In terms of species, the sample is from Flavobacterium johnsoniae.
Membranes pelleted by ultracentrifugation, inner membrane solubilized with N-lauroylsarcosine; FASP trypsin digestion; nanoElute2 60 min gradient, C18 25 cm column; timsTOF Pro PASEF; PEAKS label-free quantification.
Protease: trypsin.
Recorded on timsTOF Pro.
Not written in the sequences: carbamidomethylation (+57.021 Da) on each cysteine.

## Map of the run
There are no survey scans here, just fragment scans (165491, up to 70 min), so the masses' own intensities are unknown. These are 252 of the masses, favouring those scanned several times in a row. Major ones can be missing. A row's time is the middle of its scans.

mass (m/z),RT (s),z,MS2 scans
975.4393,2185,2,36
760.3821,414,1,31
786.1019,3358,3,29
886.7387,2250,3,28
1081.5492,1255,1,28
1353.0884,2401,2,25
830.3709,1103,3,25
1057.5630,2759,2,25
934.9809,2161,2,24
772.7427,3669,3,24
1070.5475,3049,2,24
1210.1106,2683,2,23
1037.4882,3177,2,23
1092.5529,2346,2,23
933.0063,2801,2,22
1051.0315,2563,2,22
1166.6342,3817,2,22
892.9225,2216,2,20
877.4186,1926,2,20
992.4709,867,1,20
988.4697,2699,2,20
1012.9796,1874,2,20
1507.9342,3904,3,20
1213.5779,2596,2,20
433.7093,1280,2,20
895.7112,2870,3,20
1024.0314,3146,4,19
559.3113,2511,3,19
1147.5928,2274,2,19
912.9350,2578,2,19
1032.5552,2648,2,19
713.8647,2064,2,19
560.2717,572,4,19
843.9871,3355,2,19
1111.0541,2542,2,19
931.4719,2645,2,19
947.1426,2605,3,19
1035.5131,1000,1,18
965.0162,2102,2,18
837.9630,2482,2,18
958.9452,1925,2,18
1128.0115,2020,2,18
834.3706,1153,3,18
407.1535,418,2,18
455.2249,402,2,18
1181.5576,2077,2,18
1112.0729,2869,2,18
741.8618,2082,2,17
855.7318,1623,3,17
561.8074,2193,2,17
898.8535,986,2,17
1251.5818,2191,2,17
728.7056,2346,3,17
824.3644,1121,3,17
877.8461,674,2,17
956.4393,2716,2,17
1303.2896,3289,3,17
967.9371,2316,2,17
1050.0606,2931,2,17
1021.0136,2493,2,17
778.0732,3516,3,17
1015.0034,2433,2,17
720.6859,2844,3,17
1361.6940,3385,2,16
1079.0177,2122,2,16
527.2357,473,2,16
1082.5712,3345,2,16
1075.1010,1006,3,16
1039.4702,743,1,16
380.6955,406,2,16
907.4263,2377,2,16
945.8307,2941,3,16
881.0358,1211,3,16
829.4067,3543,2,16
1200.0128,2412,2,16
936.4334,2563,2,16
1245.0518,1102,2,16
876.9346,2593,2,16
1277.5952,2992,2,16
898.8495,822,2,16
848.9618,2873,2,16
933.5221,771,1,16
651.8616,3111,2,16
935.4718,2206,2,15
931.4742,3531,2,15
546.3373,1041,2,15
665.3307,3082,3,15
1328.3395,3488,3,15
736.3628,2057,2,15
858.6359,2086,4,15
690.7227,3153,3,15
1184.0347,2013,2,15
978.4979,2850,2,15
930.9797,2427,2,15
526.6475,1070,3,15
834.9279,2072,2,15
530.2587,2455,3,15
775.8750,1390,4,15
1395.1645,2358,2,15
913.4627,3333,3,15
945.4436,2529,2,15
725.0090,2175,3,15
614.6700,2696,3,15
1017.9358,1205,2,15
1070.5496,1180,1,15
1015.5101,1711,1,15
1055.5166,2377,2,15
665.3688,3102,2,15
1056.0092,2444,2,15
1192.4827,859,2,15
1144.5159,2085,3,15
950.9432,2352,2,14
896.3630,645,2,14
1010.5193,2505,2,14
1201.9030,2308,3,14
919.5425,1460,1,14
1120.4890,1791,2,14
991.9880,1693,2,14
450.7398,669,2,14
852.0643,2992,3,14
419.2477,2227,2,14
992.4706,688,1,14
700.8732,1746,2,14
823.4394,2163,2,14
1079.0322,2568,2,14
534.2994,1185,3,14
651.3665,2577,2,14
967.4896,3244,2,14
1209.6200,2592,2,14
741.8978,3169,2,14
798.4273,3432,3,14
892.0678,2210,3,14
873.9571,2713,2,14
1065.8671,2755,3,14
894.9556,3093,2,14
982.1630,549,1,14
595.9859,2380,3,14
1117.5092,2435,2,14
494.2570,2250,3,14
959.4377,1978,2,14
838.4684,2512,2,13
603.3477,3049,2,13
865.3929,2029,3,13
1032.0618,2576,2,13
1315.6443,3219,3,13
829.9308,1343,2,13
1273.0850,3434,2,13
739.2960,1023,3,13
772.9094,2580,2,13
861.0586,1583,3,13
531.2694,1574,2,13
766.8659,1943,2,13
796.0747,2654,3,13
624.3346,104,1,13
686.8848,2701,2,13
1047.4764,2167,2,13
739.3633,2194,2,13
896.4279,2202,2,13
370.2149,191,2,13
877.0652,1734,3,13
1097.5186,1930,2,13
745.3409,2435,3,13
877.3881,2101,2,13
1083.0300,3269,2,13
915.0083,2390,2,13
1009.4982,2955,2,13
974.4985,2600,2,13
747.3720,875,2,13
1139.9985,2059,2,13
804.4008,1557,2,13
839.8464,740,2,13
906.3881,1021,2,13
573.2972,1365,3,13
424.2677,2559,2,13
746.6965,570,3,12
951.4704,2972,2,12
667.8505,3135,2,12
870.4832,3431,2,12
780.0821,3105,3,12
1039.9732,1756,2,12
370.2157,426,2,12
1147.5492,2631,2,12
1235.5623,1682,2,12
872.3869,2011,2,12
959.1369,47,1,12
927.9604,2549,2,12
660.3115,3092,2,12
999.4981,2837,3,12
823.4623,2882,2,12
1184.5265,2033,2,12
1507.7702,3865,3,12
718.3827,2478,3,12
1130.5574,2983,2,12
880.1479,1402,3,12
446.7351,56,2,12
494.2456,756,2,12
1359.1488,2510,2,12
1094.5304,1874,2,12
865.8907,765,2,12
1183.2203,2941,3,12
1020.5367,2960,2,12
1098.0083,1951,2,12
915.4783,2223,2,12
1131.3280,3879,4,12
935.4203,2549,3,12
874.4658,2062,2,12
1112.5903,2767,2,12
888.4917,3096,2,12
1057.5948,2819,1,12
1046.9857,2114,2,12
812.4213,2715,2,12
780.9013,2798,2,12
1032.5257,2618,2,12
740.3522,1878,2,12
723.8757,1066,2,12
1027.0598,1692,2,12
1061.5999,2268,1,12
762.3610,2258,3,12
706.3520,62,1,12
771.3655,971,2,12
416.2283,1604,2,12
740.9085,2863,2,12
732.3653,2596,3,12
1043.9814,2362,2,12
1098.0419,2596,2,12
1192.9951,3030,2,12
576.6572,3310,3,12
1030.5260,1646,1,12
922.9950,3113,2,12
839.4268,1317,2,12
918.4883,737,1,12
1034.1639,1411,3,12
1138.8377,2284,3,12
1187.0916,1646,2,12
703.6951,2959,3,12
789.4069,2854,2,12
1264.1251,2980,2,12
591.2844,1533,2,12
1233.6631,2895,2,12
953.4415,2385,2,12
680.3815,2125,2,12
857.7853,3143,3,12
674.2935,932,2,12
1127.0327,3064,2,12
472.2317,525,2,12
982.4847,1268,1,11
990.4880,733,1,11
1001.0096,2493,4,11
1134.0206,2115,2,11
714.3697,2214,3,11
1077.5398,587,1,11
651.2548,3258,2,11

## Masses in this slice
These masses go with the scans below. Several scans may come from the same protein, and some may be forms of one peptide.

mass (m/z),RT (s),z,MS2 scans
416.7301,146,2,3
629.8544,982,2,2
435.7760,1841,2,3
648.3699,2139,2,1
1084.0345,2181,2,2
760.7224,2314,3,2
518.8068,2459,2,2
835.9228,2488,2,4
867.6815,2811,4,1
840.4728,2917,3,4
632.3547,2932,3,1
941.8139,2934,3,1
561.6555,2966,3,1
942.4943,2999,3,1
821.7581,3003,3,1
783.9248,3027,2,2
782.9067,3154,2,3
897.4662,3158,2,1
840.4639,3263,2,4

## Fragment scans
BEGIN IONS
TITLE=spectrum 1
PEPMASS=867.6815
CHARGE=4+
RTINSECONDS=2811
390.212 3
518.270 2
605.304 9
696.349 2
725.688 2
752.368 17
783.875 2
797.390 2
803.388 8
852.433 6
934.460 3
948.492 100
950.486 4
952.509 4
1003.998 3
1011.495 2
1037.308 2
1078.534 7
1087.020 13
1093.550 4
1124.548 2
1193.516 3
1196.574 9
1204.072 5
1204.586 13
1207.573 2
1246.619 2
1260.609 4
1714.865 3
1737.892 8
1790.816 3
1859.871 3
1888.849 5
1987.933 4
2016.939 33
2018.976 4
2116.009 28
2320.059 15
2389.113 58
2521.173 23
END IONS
Suggested sequence: GTGADDKLYNASPQFHSVQVGFSIPVFSQSQR
Probability: 0.90
Protein: Cobalt-zinc-cadmium resistance protein CzcA (SAMN05444388_1253, A0A1M6Y2J2)
Interpreted peaks:
| m/z | ion |
|---|---|
| 390.21 | y3+ |
| 518.27 | y4+ |
| 605.30 | y5+ |
| 752.37 | y6+ |
| 948.49 | y8+ |
| 2016.94 | b19+ |
| 2116.01 | b20+ |
| 1087.02 | b21++ |
| 1204.07 | b23++ |
| 1260.61 | b24++ |
| 2389.11 | b23-H2O+ |
| 696.35 | internal PQFHSV |

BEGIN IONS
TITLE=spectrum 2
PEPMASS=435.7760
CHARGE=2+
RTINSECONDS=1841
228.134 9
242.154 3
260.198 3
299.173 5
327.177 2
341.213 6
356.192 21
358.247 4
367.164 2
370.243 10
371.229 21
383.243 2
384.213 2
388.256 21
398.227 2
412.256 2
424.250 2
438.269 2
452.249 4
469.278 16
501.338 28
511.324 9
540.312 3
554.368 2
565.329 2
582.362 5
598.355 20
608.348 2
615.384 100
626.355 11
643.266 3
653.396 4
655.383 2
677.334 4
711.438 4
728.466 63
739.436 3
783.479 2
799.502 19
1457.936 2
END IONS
Suggested sequence: AAINIQLK
Probability: 0.99
Protein: Cobalt-zinc-cadmium resistance protein CzcA (SAMN05444388_1253, A0A1M6Y2J2)
Interpreted peaks:
| m/z | ion |
|---|---|
| 260.20 | y2+ |
| 388.26 | y3+ |
| 501.34 | y4+ |
| 615.38 | y5+ |
| 728.47 | y6+ |
| 799.50 | y7+ |
| 370.24 | y3-H2O+ |
| 371.23 | y3-NH3+ |
| 598.36 | y5-NH3+ |
| 711.44 | y6-NH3+ |
| 228.13 | internal IN |
| 299.17 | internal AIN |
| 356.19 | internal NIQ |
| 412.26 | internal AINI |
| 469.28 | internal INIQ |

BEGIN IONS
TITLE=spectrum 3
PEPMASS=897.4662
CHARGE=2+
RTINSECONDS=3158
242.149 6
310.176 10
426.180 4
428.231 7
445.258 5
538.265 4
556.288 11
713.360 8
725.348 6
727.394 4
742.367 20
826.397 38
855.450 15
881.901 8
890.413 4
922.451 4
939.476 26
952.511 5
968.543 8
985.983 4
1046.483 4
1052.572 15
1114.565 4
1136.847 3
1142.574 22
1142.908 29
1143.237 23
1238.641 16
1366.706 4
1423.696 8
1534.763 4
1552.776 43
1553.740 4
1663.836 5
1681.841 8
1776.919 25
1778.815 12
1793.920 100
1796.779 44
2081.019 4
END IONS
Suggested sequence: LQWQWLLNSDTVYK
Probability: 0.99
Protein: Cobalt-zinc-cadmium resistance protein CzcA (SAMN05444388_1253, A0A1M6Y2J2)
Interpreted peaks:
| m/z | ion |
|---|---|
| 310.18 | y2+ |
| 826.40 | y7+ |
| 939.48 | y8+ |
| 1052.57 | y9+ |
| 1238.64 | y10+ |
| 1366.71 | y11+ |
| 1552.78 | y12+ |
| 242.15 | b2+ |
| 428.23 | b3+ |
| 556.29 | b4+ |
| 742.37 | b5+ |
| 855.45 | b6+ |
| 968.54 | b7+ |
| 922.45 | y8-NH3+ |
| 1534.76 | y12-H2O+ |
| 725.35 | b5-NH3+ |
| 1793.92 | precursor+ |

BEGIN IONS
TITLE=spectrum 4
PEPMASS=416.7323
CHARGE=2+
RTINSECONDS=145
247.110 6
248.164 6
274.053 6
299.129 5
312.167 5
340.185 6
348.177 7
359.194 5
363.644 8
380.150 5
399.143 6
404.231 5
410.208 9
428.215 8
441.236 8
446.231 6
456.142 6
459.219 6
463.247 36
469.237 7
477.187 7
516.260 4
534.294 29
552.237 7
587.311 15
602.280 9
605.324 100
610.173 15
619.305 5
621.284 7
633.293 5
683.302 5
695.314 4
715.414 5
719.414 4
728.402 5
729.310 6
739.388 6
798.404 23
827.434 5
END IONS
Suggested sequence: NIAASQTK
Probability: 0.98
Protein: Cobalt-zinc-cadmium resistance protein CzcA (SAMN05444388_1253, A0A1M6Y2J2)
Interpreted peaks:
| m/z | ion |
|---|---|
| 248.16 | y2+ |
| 463.25 | y4+ |
| 534.29 | y5+ |
| 605.32 | y6+ |
| 359.19 | y3-NH3+ |
| 446.23 | y4-NH3+ |
| 587.31 | y6-H2O+ |

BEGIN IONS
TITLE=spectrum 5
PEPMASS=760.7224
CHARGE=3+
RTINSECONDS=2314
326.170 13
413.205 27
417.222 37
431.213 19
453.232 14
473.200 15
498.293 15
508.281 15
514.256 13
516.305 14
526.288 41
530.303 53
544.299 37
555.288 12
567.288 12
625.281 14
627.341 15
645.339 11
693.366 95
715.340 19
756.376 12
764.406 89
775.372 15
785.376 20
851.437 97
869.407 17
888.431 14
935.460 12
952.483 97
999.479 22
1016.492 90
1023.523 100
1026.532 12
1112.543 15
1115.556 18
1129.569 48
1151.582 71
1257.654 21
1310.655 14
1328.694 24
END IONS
Suggested sequence: ITESITENQLQATSAYLQNR
Probability: 0.99
Protein: Cobalt-zinc-cadmium resistance protein CzcA (SAMN05444388_1253, A0A1M6Y2J2)
Interpreted peaks:
| m/z | ion |
|---|---|
| 417.22 | y3+ |
| 530.30 | y4+ |
| 693.37 | y5+ |
| 764.41 | y6+ |
| 851.44 | y7+ |
| 952.48 | y8+ |
| 1023.52 | y9+ |
| 1151.58 | y10+ |
| 431.21 | b4+ |
| 544.30 | b5+ |
| 645.34 | b6+ |
| 888.43 | b8+ |
| 1016.49 | b9+ |
| 1129.57 | b10+ |
| 935.46 | y8-NH3+ |
| 567.29 | y10-H2O++ |
| 326.17 | b3-H2O+ |
| 413.21 | b4-H2O+ |
| 526.29 | b5-H2O+ |
| 627.34 | b6-H2O+ |
| 756.38 | b7-H2O+ |
| 1112.54 | b10-NH3+ |
| 1310.66 | b12-H2O+ |
| 516.31 | a5+ |
| 473.20 | internal TENQ |

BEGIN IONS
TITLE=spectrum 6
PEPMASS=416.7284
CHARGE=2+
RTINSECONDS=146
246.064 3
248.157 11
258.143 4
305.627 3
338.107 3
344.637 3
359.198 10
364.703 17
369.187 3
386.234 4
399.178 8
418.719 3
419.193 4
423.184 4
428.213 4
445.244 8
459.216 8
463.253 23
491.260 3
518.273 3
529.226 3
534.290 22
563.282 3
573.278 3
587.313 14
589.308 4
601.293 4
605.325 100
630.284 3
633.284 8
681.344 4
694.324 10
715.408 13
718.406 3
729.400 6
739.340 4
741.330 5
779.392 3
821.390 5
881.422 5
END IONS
The same precursor as scan 4 and at about the same time. Recurring here: scan 4's y2+, y4+, y5+ and y6+.
Suggested sequence: NIAASQTK
Probability: 0.99
Protein: Cobalt-zinc-cadmium resistance protein CzcA (SAMN05444388_1253, A0A1M6Y2J2)
Interpreted peaks:
| m/z | ion |
|---|---|
| 248.16 | y2+ |
| 463.25 | y4+ |
| 534.29 | y5+ |
| 605.33 | y6+ |
| 718.41 | y7+ |
| 359.20 | y3-NH3+ |
| 445.24 | y4-H2O+ |
| 587.31 | y6-H2O+ |

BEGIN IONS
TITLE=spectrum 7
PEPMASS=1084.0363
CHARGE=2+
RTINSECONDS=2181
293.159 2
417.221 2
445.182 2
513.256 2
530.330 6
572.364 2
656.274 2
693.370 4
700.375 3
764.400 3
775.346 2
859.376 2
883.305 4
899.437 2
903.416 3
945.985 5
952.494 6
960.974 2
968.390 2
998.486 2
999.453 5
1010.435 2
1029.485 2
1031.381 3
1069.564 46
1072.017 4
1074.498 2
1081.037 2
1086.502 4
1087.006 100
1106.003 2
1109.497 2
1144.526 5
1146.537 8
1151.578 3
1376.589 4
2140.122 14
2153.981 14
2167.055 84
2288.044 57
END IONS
Compared with scan 5, this peptide measures about 113.09 Da lighter. The peaks in common include scan 5's y3+, y5+, y6+, y8+ and y10+. Moved by the same mass: that scan's b8+ to 775.35 (b7+ here), b9+ to 903.42 (b8+ here).
Suggested sequence: TESITENQLQATSAYLQNR
Probability: 0.90
Protein: Cobalt-zinc-cadmium resistance protein CzcA (SAMN05444388_1253, A0A1M6Y2J2)
Interpreted peaks:
| m/z | ion |
|---|---|
| 417.22 | y3+ |
| 693.37 | y5+ |
| 764.40 | y6+ |
| 952.49 | y8+ |
| 1151.58 | y10+ |
| 775.35 | b7+ |
| 903.42 | b8+ |
| 1144.53 | b10+ |
| 998.49 | b9-H2O+ |
| 999.45 | b9-NH3+ |
| 2167.06 | precursor+ |

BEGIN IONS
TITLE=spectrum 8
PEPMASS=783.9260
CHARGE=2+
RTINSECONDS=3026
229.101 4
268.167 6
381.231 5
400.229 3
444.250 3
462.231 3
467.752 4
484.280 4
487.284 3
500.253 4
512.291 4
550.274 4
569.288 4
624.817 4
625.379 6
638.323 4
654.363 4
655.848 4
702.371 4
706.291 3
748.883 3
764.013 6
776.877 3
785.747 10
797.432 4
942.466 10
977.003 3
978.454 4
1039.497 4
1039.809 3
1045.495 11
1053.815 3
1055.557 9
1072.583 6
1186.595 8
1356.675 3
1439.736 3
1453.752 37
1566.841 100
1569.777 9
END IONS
Suggested sequence: LPGLMIGYNLNSFK
Probability: 0.99
Protein: Cobalt-zinc-cadmium resistance protein CzcA (SAMN05444388_1253, A0A1M6Y2J2)
Interpreted peaks:
| m/z | ion |
|---|---|
| 942.47 | y8+ |
| 1055.56 | y9+ |
| 1186.60 | y10+ |
| 1356.68 | y12+ |
| 1453.75 | y13+ |
| 268.17 | b3+ |
| 512.29 | b5+ |
| 625.38 | b6+ |
| 1072.58 | b10+ |
| 1566.84 | precursor+ |

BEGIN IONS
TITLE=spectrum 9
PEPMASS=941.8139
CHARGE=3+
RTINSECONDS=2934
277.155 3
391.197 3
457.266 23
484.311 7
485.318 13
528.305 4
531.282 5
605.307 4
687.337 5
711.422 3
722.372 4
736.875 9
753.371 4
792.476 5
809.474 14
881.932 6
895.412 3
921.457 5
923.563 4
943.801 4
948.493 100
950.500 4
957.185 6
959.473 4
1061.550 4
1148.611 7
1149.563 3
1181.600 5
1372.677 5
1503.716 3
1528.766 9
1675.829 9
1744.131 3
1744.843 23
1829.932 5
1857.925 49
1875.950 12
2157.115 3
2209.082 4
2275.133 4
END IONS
Against scan 1, the neutral mass is about 644.28 Da lighter. Recurring here: scan 1's y5+ and y8+. Moved by the same mass, divided by the ion's charge: scan 1's b19+ to 1372.68 (b12+ here), b23++ to 881.93 (b16++ here).
Suggested sequence: LYNASPQFHSVQVGFSIPVFSQSQR
Probability: 0.90
Protein: Cobalt-zinc-cadmium resistance protein CzcA (SAMN05444388_1253, A0A1M6Y2J2)
Interpreted peaks:
| m/z | ion |
|---|---|
| 605.31 | y5+ |
| 948.49 | y8+ |
| 531.28 | y9++ |
| 1148.61 | y10+ |
| 2275.13 | y20+ |
| 1181.60 | y21++ |
| 277.16 | b2+ |
| 391.20 | b3+ |
| 921.46 | b8+ |
| 1372.68 | b12+ |
| 1528.77 | b14+ |
| 1675.83 | b15+ |
| 881.93 | b16++ |
| 1875.95 | b17+ |
| 1744.84 | b16-H2O+ |
| 1857.93 | b17-H2O+ |

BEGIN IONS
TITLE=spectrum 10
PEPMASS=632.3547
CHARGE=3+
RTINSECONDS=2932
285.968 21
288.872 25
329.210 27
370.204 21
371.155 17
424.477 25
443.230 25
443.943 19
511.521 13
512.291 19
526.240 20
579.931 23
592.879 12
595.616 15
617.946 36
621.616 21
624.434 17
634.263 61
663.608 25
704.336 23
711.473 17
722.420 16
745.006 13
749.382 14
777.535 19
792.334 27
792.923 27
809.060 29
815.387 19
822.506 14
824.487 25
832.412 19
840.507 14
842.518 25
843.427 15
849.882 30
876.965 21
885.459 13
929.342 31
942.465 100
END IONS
Suggested sequence: SKLLPGLMIGYNLNSFK
Probability: 0.60
Protein: Cobalt-zinc-cadmium resistance protein CzcA (SAMN05444388_1253, A0A1M6Y2J2), if the peptide is right
Interpreted peaks:
| m/z | ion |
|---|---|
| 885.46 | y7+ |
| 443.23 | y7++ |
| 942.47 | y8+ |
| 840.51 | b8+ |
| 822.51 | b8-H2O+ |
| 792.92 | b15-NH3++ |
| 512.29 | internal PGLMI |

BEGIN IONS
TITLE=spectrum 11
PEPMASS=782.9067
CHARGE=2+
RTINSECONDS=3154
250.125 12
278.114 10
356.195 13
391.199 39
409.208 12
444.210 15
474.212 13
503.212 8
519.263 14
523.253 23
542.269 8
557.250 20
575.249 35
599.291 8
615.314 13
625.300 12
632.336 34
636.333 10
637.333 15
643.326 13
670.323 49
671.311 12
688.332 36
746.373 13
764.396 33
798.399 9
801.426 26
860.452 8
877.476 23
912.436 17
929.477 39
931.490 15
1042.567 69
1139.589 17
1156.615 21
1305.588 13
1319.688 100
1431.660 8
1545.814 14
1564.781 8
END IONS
Suggested sequence: MLNDTIIQINYLN
Probability: 0.99
Protein: Cobalt-zinc-cadmium resistance protein CzcA (SAMN05444388_1253, A0A1M6Y2J2)
Interpreted peaks:
| m/z | ion |
|---|---|
| 409.21 | y3+ |
| 523.25 | y4+ |
| 636.33 | y5+ |
| 764.40 | y6+ |
| 877.48 | y7+ |
| 575.25 | b5+ |
| 688.33 | b6+ |
| 801.43 | b7+ |
| 929.48 | b8+ |
| 1042.57 | b9+ |
| 1156.62 | b10+ |
| 1319.69 | b11+ |
| 391.20 | y3-H2O+ |
| 860.45 | y7-NH3+ |
| 670.32 | b6-H2O+ |
| 671.31 | b6-NH3+ |
| 912.44 | b8-NH3+ |
| 1139.59 | b10-NH3+ |
| 278.11 | internal NY |
| 356.20 | internal QIN |
| 444.21 | internal LNDT |

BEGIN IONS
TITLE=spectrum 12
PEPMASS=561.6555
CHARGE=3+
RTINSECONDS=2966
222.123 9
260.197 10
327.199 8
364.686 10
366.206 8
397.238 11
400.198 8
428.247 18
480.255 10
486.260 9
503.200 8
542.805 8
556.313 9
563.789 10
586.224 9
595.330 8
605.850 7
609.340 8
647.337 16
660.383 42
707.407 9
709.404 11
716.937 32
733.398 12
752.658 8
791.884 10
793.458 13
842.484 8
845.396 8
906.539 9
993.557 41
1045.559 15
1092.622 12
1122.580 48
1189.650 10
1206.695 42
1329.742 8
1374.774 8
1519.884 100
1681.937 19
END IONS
Suggested sequence: YSLLNVSLKEFELK
Probability: 0.99
Protein: Cobalt-zinc-cadmium resistance protein CzcA (SAMN05444388_1253, A0A1M6Y2J2)
Interpreted peaks:
| m/z | ion |
|---|---|
| 260.20 | y2+ |
| 793.46 | y6+ |
| 906.54 | y7+ |
| 993.56 | y8+ |
| 1092.62 | y9+ |
| 1206.70 | y10+ |
| 660.38 | y11++ |
| 716.94 | y12++ |
| 1519.88 | y13+ |
| 647.34 | y5-H2O+ |
| 1189.65 | y10-NH3+ |
| 595.33 | y10-NH3++ |

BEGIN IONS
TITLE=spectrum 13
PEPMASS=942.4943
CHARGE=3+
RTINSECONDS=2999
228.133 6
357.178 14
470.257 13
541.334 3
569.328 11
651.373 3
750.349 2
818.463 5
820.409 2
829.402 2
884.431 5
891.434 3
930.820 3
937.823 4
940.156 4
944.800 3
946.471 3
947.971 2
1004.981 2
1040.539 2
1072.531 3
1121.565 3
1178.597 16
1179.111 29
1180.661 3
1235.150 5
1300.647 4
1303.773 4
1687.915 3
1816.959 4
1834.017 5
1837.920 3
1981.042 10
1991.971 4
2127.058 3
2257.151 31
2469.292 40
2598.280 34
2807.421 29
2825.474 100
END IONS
Suggested sequence: NLEIVNYYESEGLKNAAVVTETIQK
Probability: 0.90
Protein: Cobalt-zinc-cadmium resistance protein CzcA (SAMN05444388_1253, A0A1M6Y2J2)
Interpreted peaks:
| m/z | ion |
|---|---|
| 818.46 | y7+ |
| 651.37 | y12++ |
| 1687.92 | y16+ |
| 1816.96 | y17+ |
| 2257.15 | y20+ |
| 1178.60 | y21++ |
| 2469.29 | y22+ |
| 1235.15 | y22++ |
| 2598.28 | y23+ |
| 228.13 | b2+ |
| 357.18 | b3+ |
| 470.26 | b4+ |
| 569.33 | b5+ |
| 1837.92 | b16+ |
| 829.40 | b7-NH3+ |
| 946.47 | b17-NH3++ |
| 541.33 | a5+ |

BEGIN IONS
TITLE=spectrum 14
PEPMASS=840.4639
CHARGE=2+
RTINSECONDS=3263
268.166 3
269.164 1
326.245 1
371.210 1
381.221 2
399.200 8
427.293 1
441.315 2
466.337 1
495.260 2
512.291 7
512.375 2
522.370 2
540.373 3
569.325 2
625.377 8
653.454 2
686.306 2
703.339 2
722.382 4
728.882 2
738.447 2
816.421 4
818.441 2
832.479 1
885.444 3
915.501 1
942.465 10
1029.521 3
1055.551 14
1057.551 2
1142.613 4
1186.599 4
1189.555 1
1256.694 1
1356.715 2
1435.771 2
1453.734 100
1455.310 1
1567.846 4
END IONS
Relative to scan 8, this peptide measures about 113.08 Da heavier. The peaks in common include that scan's y8+, y9+, y10+ and y13+. Shifted by that mass: scan 8's b5+ to 625.38 (b6+ here), b6+ to 738.45 (b7+ here).
Suggested sequence: LLPGLMIGYNLNSFK
Probability: 0.99
Protein: Cobalt-zinc-cadmium resistance protein CzcA (SAMN05444388_1253, A0A1M6Y2J2)
Interpreted peaks:
| m/z | ion |
|---|---|
| 495.26 | y4+ |
| 722.38 | y6+ |
| 885.44 | y7+ |
| 942.47 | y8+ |
| 1055.55 | y9+ |
| 1186.60 | y10+ |
| 1356.72 | y12+ |
| 1453.73 | y13+ |
| 625.38 | b6+ |
| 738.45 | b7+ |
| 268.17 | internal LPG |
| 512.29 | internal PGLMI |

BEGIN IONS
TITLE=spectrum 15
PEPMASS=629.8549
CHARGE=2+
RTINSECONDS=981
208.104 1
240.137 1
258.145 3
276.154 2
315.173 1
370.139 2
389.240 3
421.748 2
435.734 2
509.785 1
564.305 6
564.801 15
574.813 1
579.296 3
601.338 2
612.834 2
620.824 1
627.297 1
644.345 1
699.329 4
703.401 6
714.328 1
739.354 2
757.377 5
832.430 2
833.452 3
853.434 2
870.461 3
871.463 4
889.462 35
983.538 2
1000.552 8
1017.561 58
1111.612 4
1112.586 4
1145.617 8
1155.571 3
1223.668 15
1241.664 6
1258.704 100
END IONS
Suggested sequence: LQKGESNILEK
Probability: 0.99
Protein: Cobalt-zinc-cadmium resistance protein CzcA (SAMN05444388_1253, A0A1M6Y2J2)
Interpreted peaks:
| m/z | ion |
|---|---|
| 276.15 | y2+ |
| 389.24 | y3+ |
| 703.40 | y6+ |
| 832.43 | y7+ |
| 889.46 | y8+ |
| 1017.56 | y9+ |
| 1145.62 | y10+ |
| 757.38 | b7+ |
| 870.46 | b8+ |
| 435.73 | b8++ |
| 983.54 | b9+ |
| 1112.59 | b10+ |
| 258.15 | y2-H2O+ |
| 871.46 | y8-H2O+ |
| 564.31 | y10-H2O++ |
| 564.80 | y10-NH3++ |
| 739.35 | b7-H2O+ |
| 853.43 | b8-NH3+ |

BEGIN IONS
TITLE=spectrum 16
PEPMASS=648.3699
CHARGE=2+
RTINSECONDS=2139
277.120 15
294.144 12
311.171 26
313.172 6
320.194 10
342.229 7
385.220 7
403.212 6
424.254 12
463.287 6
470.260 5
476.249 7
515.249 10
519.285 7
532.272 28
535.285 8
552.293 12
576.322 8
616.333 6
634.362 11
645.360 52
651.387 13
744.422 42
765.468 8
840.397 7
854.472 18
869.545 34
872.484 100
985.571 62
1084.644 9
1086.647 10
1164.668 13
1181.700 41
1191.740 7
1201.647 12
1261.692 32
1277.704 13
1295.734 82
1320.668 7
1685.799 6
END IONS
Suggested sequence: NPVIQVLEQQK
Probability: 0.99
Protein: Cobalt-zinc-cadmium resistance protein CzcA (SAMN05444388_1253, A0A1M6Y2J2)
Interpreted peaks:
| m/z | ion |
|---|---|
| 532.27 | y4+ |
| 645.36 | y5+ |
| 744.42 | y6+ |
| 872.48 | y7+ |
| 985.57 | y8+ |
| 1084.64 | y9+ |
| 1181.70 | y10+ |
| 311.17 | b3+ |
| 424.25 | b4+ |
| 651.39 | b6+ |
| 385.22 | y3-H2O+ |
| 515.25 | y4-NH3+ |
| 854.47 | y7-H2O+ |
| 1164.67 | y10-NH3+ |
| 294.14 | b3-NH3+ |
| 535.29 | b5-NH3+ |
| 634.36 | b6-NH3+ |
| 1295.73 | precursor+ |
| 470.26 | internal QVLE |

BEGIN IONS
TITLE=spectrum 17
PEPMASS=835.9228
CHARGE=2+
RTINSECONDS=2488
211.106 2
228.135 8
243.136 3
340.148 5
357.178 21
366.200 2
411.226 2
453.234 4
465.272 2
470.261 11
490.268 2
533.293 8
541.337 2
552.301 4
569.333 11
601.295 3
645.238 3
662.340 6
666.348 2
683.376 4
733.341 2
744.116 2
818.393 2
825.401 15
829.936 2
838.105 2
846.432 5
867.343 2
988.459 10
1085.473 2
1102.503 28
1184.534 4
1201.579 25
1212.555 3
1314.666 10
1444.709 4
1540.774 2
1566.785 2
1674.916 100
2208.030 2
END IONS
Relative to scan 13, the neutral mass is about 1154.63 Da lighter. Recurring here: that scan's b2+, b3+, b4+ and b5+. Moved by the same mass, divided by the ion's charge: that scan's y16+ to 533.29 (y5+ here), y17+ to 662.34 (y6+ here), y20+ to 1102.50 (y9+ here), y21++ to 601.30 (y10++ here), y22+ to 1314.67 (y11+ here).
Suggested sequence: NLEIVNYYESEGLK
Probability: 0.99
Protein: Cobalt-zinc-cadmium resistance protein CzcA (SAMN05444388_1253, A0A1M6Y2J2)
Interpreted peaks:
| m/z | ion |
|---|---|
| 533.29 | y5+ |
| 662.34 | y6+ |
| 825.40 | y7+ |
| 988.46 | y8+ |
| 1102.50 | y9+ |
| 1201.58 | y10+ |
| 601.30 | y10++ |
| 1314.67 | y11+ |
| 228.14 | b2+ |
| 357.18 | b3+ |
| 470.26 | b4+ |
| 569.33 | b5+ |
| 683.38 | b6+ |
| 846.43 | b7+ |
| 1085.47 | y9-NH3+ |
| 1184.53 | y10-NH3+ |
| 211.11 | b2-NH3+ |
| 340.15 | b3-NH3+ |
| 453.23 | b4-NH3+ |
| 552.30 | b5-NH3+ |
| 666.35 | b6-NH3+ |
| 541.34 | a5+ |
| 243.14 | internal LE |
| 490.27 | internal IVNY |

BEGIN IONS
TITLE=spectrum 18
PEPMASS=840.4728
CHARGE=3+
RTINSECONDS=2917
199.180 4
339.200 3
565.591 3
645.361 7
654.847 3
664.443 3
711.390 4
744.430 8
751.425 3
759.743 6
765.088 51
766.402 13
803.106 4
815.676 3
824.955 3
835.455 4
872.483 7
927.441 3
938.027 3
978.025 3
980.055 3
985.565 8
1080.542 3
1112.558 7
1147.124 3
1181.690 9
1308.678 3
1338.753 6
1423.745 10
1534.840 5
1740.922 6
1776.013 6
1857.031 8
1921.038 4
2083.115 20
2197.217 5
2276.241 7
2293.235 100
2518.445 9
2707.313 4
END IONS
Against scan 16, this peptide measures about 1223.67 Da heavier. The peaks in common include scan 16's y5+, y6+, y7+, y8+ and y10+. Moved by the same mass: scan 16's b3+ to 1534.84 (b14+ here).
Suggested sequence: IIPLQVDETSKNPVIQVLEQQK
Probability: 0.90
Protein: Cobalt-zinc-cadmium resistance protein CzcA (SAMN05444388_1253, A0A1M6Y2J2)
Interpreted peaks:
| m/z | ion |
|---|---|
| 645.36 | y5+ |
| 744.43 | y6+ |
| 872.48 | y7+ |
| 985.57 | y8+ |
| 1181.69 | y10+ |
| 1740.92 | y15+ |
| 978.03 | y17++ |
| 2083.12 | y18+ |
| 2293.24 | y20+ |
| 1147.12 | y20++ |
| 765.09 | y20+++ |
| 664.44 | b6+ |
| 1338.75 | b12+ |
| 1534.84 | b14+ |
| 1776.01 | b16+ |
| 938.03 | b17++ |
| 2276.24 | y20-NH3+ |
| 1857.03 | b17-H2O+ |
| 199.18 | a2+ |
| 339.20 | internal PLQ |

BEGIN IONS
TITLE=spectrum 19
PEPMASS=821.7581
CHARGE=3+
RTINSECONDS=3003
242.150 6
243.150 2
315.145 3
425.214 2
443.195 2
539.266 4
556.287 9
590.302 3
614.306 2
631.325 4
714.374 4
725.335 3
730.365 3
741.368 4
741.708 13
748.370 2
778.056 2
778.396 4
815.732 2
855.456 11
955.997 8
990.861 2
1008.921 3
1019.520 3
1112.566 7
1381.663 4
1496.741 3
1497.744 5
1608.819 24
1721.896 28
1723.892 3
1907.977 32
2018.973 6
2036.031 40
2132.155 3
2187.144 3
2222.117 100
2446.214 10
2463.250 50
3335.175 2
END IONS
Compared with scan 3, this peptide measures about 669.33 Da heavier. Shared peaks include scan 3's b2+, b4+ and b6+. Moved by the same mass: that scan's y8+ to 1608.82 (y14+ here), y9+ to 1721.90 (y15+ here), y10+ to 1907.98 (y16+ here), y11+ to 2036.03 (y17+ here), y12+ to 2222.12 (y18+ here).
Suggested sequence: LQWQWLLNSDTVYKVESPEK
Probability: 0.90
Protein: Cobalt-zinc-cadmium resistance protein CzcA (SAMN05444388_1253, A0A1M6Y2J2)
Interpreted peaks:
| m/z | ion |
|---|---|
| 748.37 | y13++ |
| 1608.82 | y14+ |
| 1721.90 | y15+ |
| 1907.98 | y16+ |
| 2036.03 | y17+ |
| 2222.12 | y18+ |
| 242.15 | b2+ |
| 556.29 | b4+ |
| 855.46 | b6+ |
| 539.27 | b4-NH3+ |
| 725.34 | b5-NH3+ |
| 2463.25 | precursor+ |
| 315.15 | internal QW |
| 614.31 | internal WQWL |

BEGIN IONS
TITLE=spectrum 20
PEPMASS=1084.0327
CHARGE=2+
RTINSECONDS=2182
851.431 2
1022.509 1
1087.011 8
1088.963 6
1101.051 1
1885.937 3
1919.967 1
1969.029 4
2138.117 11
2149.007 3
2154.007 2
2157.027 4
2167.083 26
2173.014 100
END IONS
Suggested sequence: TESITENQLQATSAYLQNR
Probability: 0.60
Protein: Cobalt-zinc-cadmium resistance protein CzcA (SAMN05444388_1253, A0A1M6Y2J2), if the peptide is right
Interpreted peaks:
| m/z | ion |
|---|---|
| 851.43 | y7+ |
| 1919.97 | y17-NH3+ |

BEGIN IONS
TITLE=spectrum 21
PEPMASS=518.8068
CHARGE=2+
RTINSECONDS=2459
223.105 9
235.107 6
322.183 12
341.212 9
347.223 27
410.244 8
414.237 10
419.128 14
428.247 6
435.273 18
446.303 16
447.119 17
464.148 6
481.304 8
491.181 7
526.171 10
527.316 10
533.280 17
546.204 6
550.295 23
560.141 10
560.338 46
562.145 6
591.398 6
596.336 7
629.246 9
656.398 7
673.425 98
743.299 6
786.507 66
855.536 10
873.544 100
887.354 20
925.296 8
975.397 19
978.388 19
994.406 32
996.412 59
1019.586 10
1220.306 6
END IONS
Suggested sequence: YSLLNVSLK
Probability: 0.99
Protein: Cobalt-zinc-cadmium resistance protein CzcA (SAMN05444388_1253, A0A1M6Y2J2)
Interpreted peaks:
| m/z | ion |
|---|---|
| 347.22 | y3+ |
| 446.30 | y4+ |
| 560.34 | y5+ |
| 673.43 | y6+ |
| 786.51 | y7+ |
| 873.54 | y8+ |
| 656.40 | y6-NH3+ |
| 855.54 | y8-H2O+ |
| 223.11 | a2+ |
| 414.24 | internal LNVS |
| 428.25 | internal SLLN |

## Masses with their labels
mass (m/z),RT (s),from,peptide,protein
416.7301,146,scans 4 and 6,NIAASQTK,Cobalt-zinc-cadmium resistance protein CzcA (A0A1M6Y2J2)
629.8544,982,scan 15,LQKGESNILEK,Cobalt-zinc-cadmium resistance protein CzcA (A0A1M6Y2J2)
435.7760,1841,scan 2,AAINIQLK,Cobalt-zinc-cadmium resistance protein CzcA (A0A1M6Y2J2)
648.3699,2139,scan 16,NPVIQVLEQQK,Cobalt-zinc-cadmium resistance protein CzcA (A0A1M6Y2J2)
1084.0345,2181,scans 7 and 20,TESITENQLQATSAYLQNR,Cobalt-zinc-cadmium resistance protein CzcA (A0A1M6Y2J2)
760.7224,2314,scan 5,ITESITENQLQATSAYLQNR,Cobalt-zinc-cadmium resistance protein CzcA (A0A1M6Y2J2)
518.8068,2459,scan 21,YSLLNVSLK,Cobalt-zinc-cadmium resistance protein CzcA (A0A1M6Y2J2)
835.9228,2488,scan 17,NLEIVNYYESEGLK,Cobalt-zinc-cadmium resistance protein CzcA (A0A1M6Y2J2)
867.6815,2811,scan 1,GTGADDKLYNASPQFHSVQVGFSIPVFSQSQR,Cobalt-zinc-cadmium resistance protein CzcA (A0A1M6Y2J2)
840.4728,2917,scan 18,IIPLQVDETSKNPVIQVLEQQK,Cobalt-zinc-cadmium resistance protein CzcA (A0A1M6Y2J2)
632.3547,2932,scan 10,SKLLPGLMIGYNLNSFK (uncertain),"Cobalt-zinc-cadmium resistance protein CzcA (A0A1M6Y2J2), if the peptide is right"
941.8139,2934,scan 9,LYNASPQFHSVQVGFSIPVFSQSQR,Cobalt-zinc-cadmium resistance protein CzcA (A0A1M6Y2J2)
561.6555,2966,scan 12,YSLLNVSLKEFELK,Cobalt-zinc-cadmium resistance protein CzcA (A0A1M6Y2J2)
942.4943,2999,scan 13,NLEIVNYYESEGLKNAAVVTETIQK,Cobalt-zinc-cadmium resistance protein CzcA (A0A1M6Y2J2)
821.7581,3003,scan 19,LQWQWLLNSDTVYKVESPEK,Cobalt-zinc-cadmium resistance protein CzcA (A0A1M6Y2J2)
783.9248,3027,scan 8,LPGLMIGYNLNSFK,Cobalt-zinc-cadmium resistance protein CzcA (A0A1M6Y2J2)
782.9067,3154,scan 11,MLNDTIIQINYLN,Cobalt-zinc-cadmium resistance protein CzcA (A0A1M6Y2J2)
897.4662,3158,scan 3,LQWQWLLNSDTVYK,Cobalt-zinc-cadmium resistance protein CzcA (A0A1M6Y2J2)
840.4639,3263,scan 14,LLPGLMIGYNLNSFK,Cobalt-zinc-cadmium resistance protein CzcA (A0A1M6Y2J2)

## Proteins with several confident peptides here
- Scans 1, 2, 3, 4, 5, 6, 7, 8, 9, 11, 12, 13, 14, 15, 16, 17, 18, 19 and 21: 18 peptides of Cobalt-zinc-cadmium resistance protein CzcA (SAMN05444388_1253, A0A1M6Y2J2). These scans cover residues 1152-1165, 1203-1213, 1221-1228, 1239-1288, 1294-1340, 1348-1367, 1378-1402 and 1434-1446 of its 1446 residues. Scans 10 and 20 may belong here too.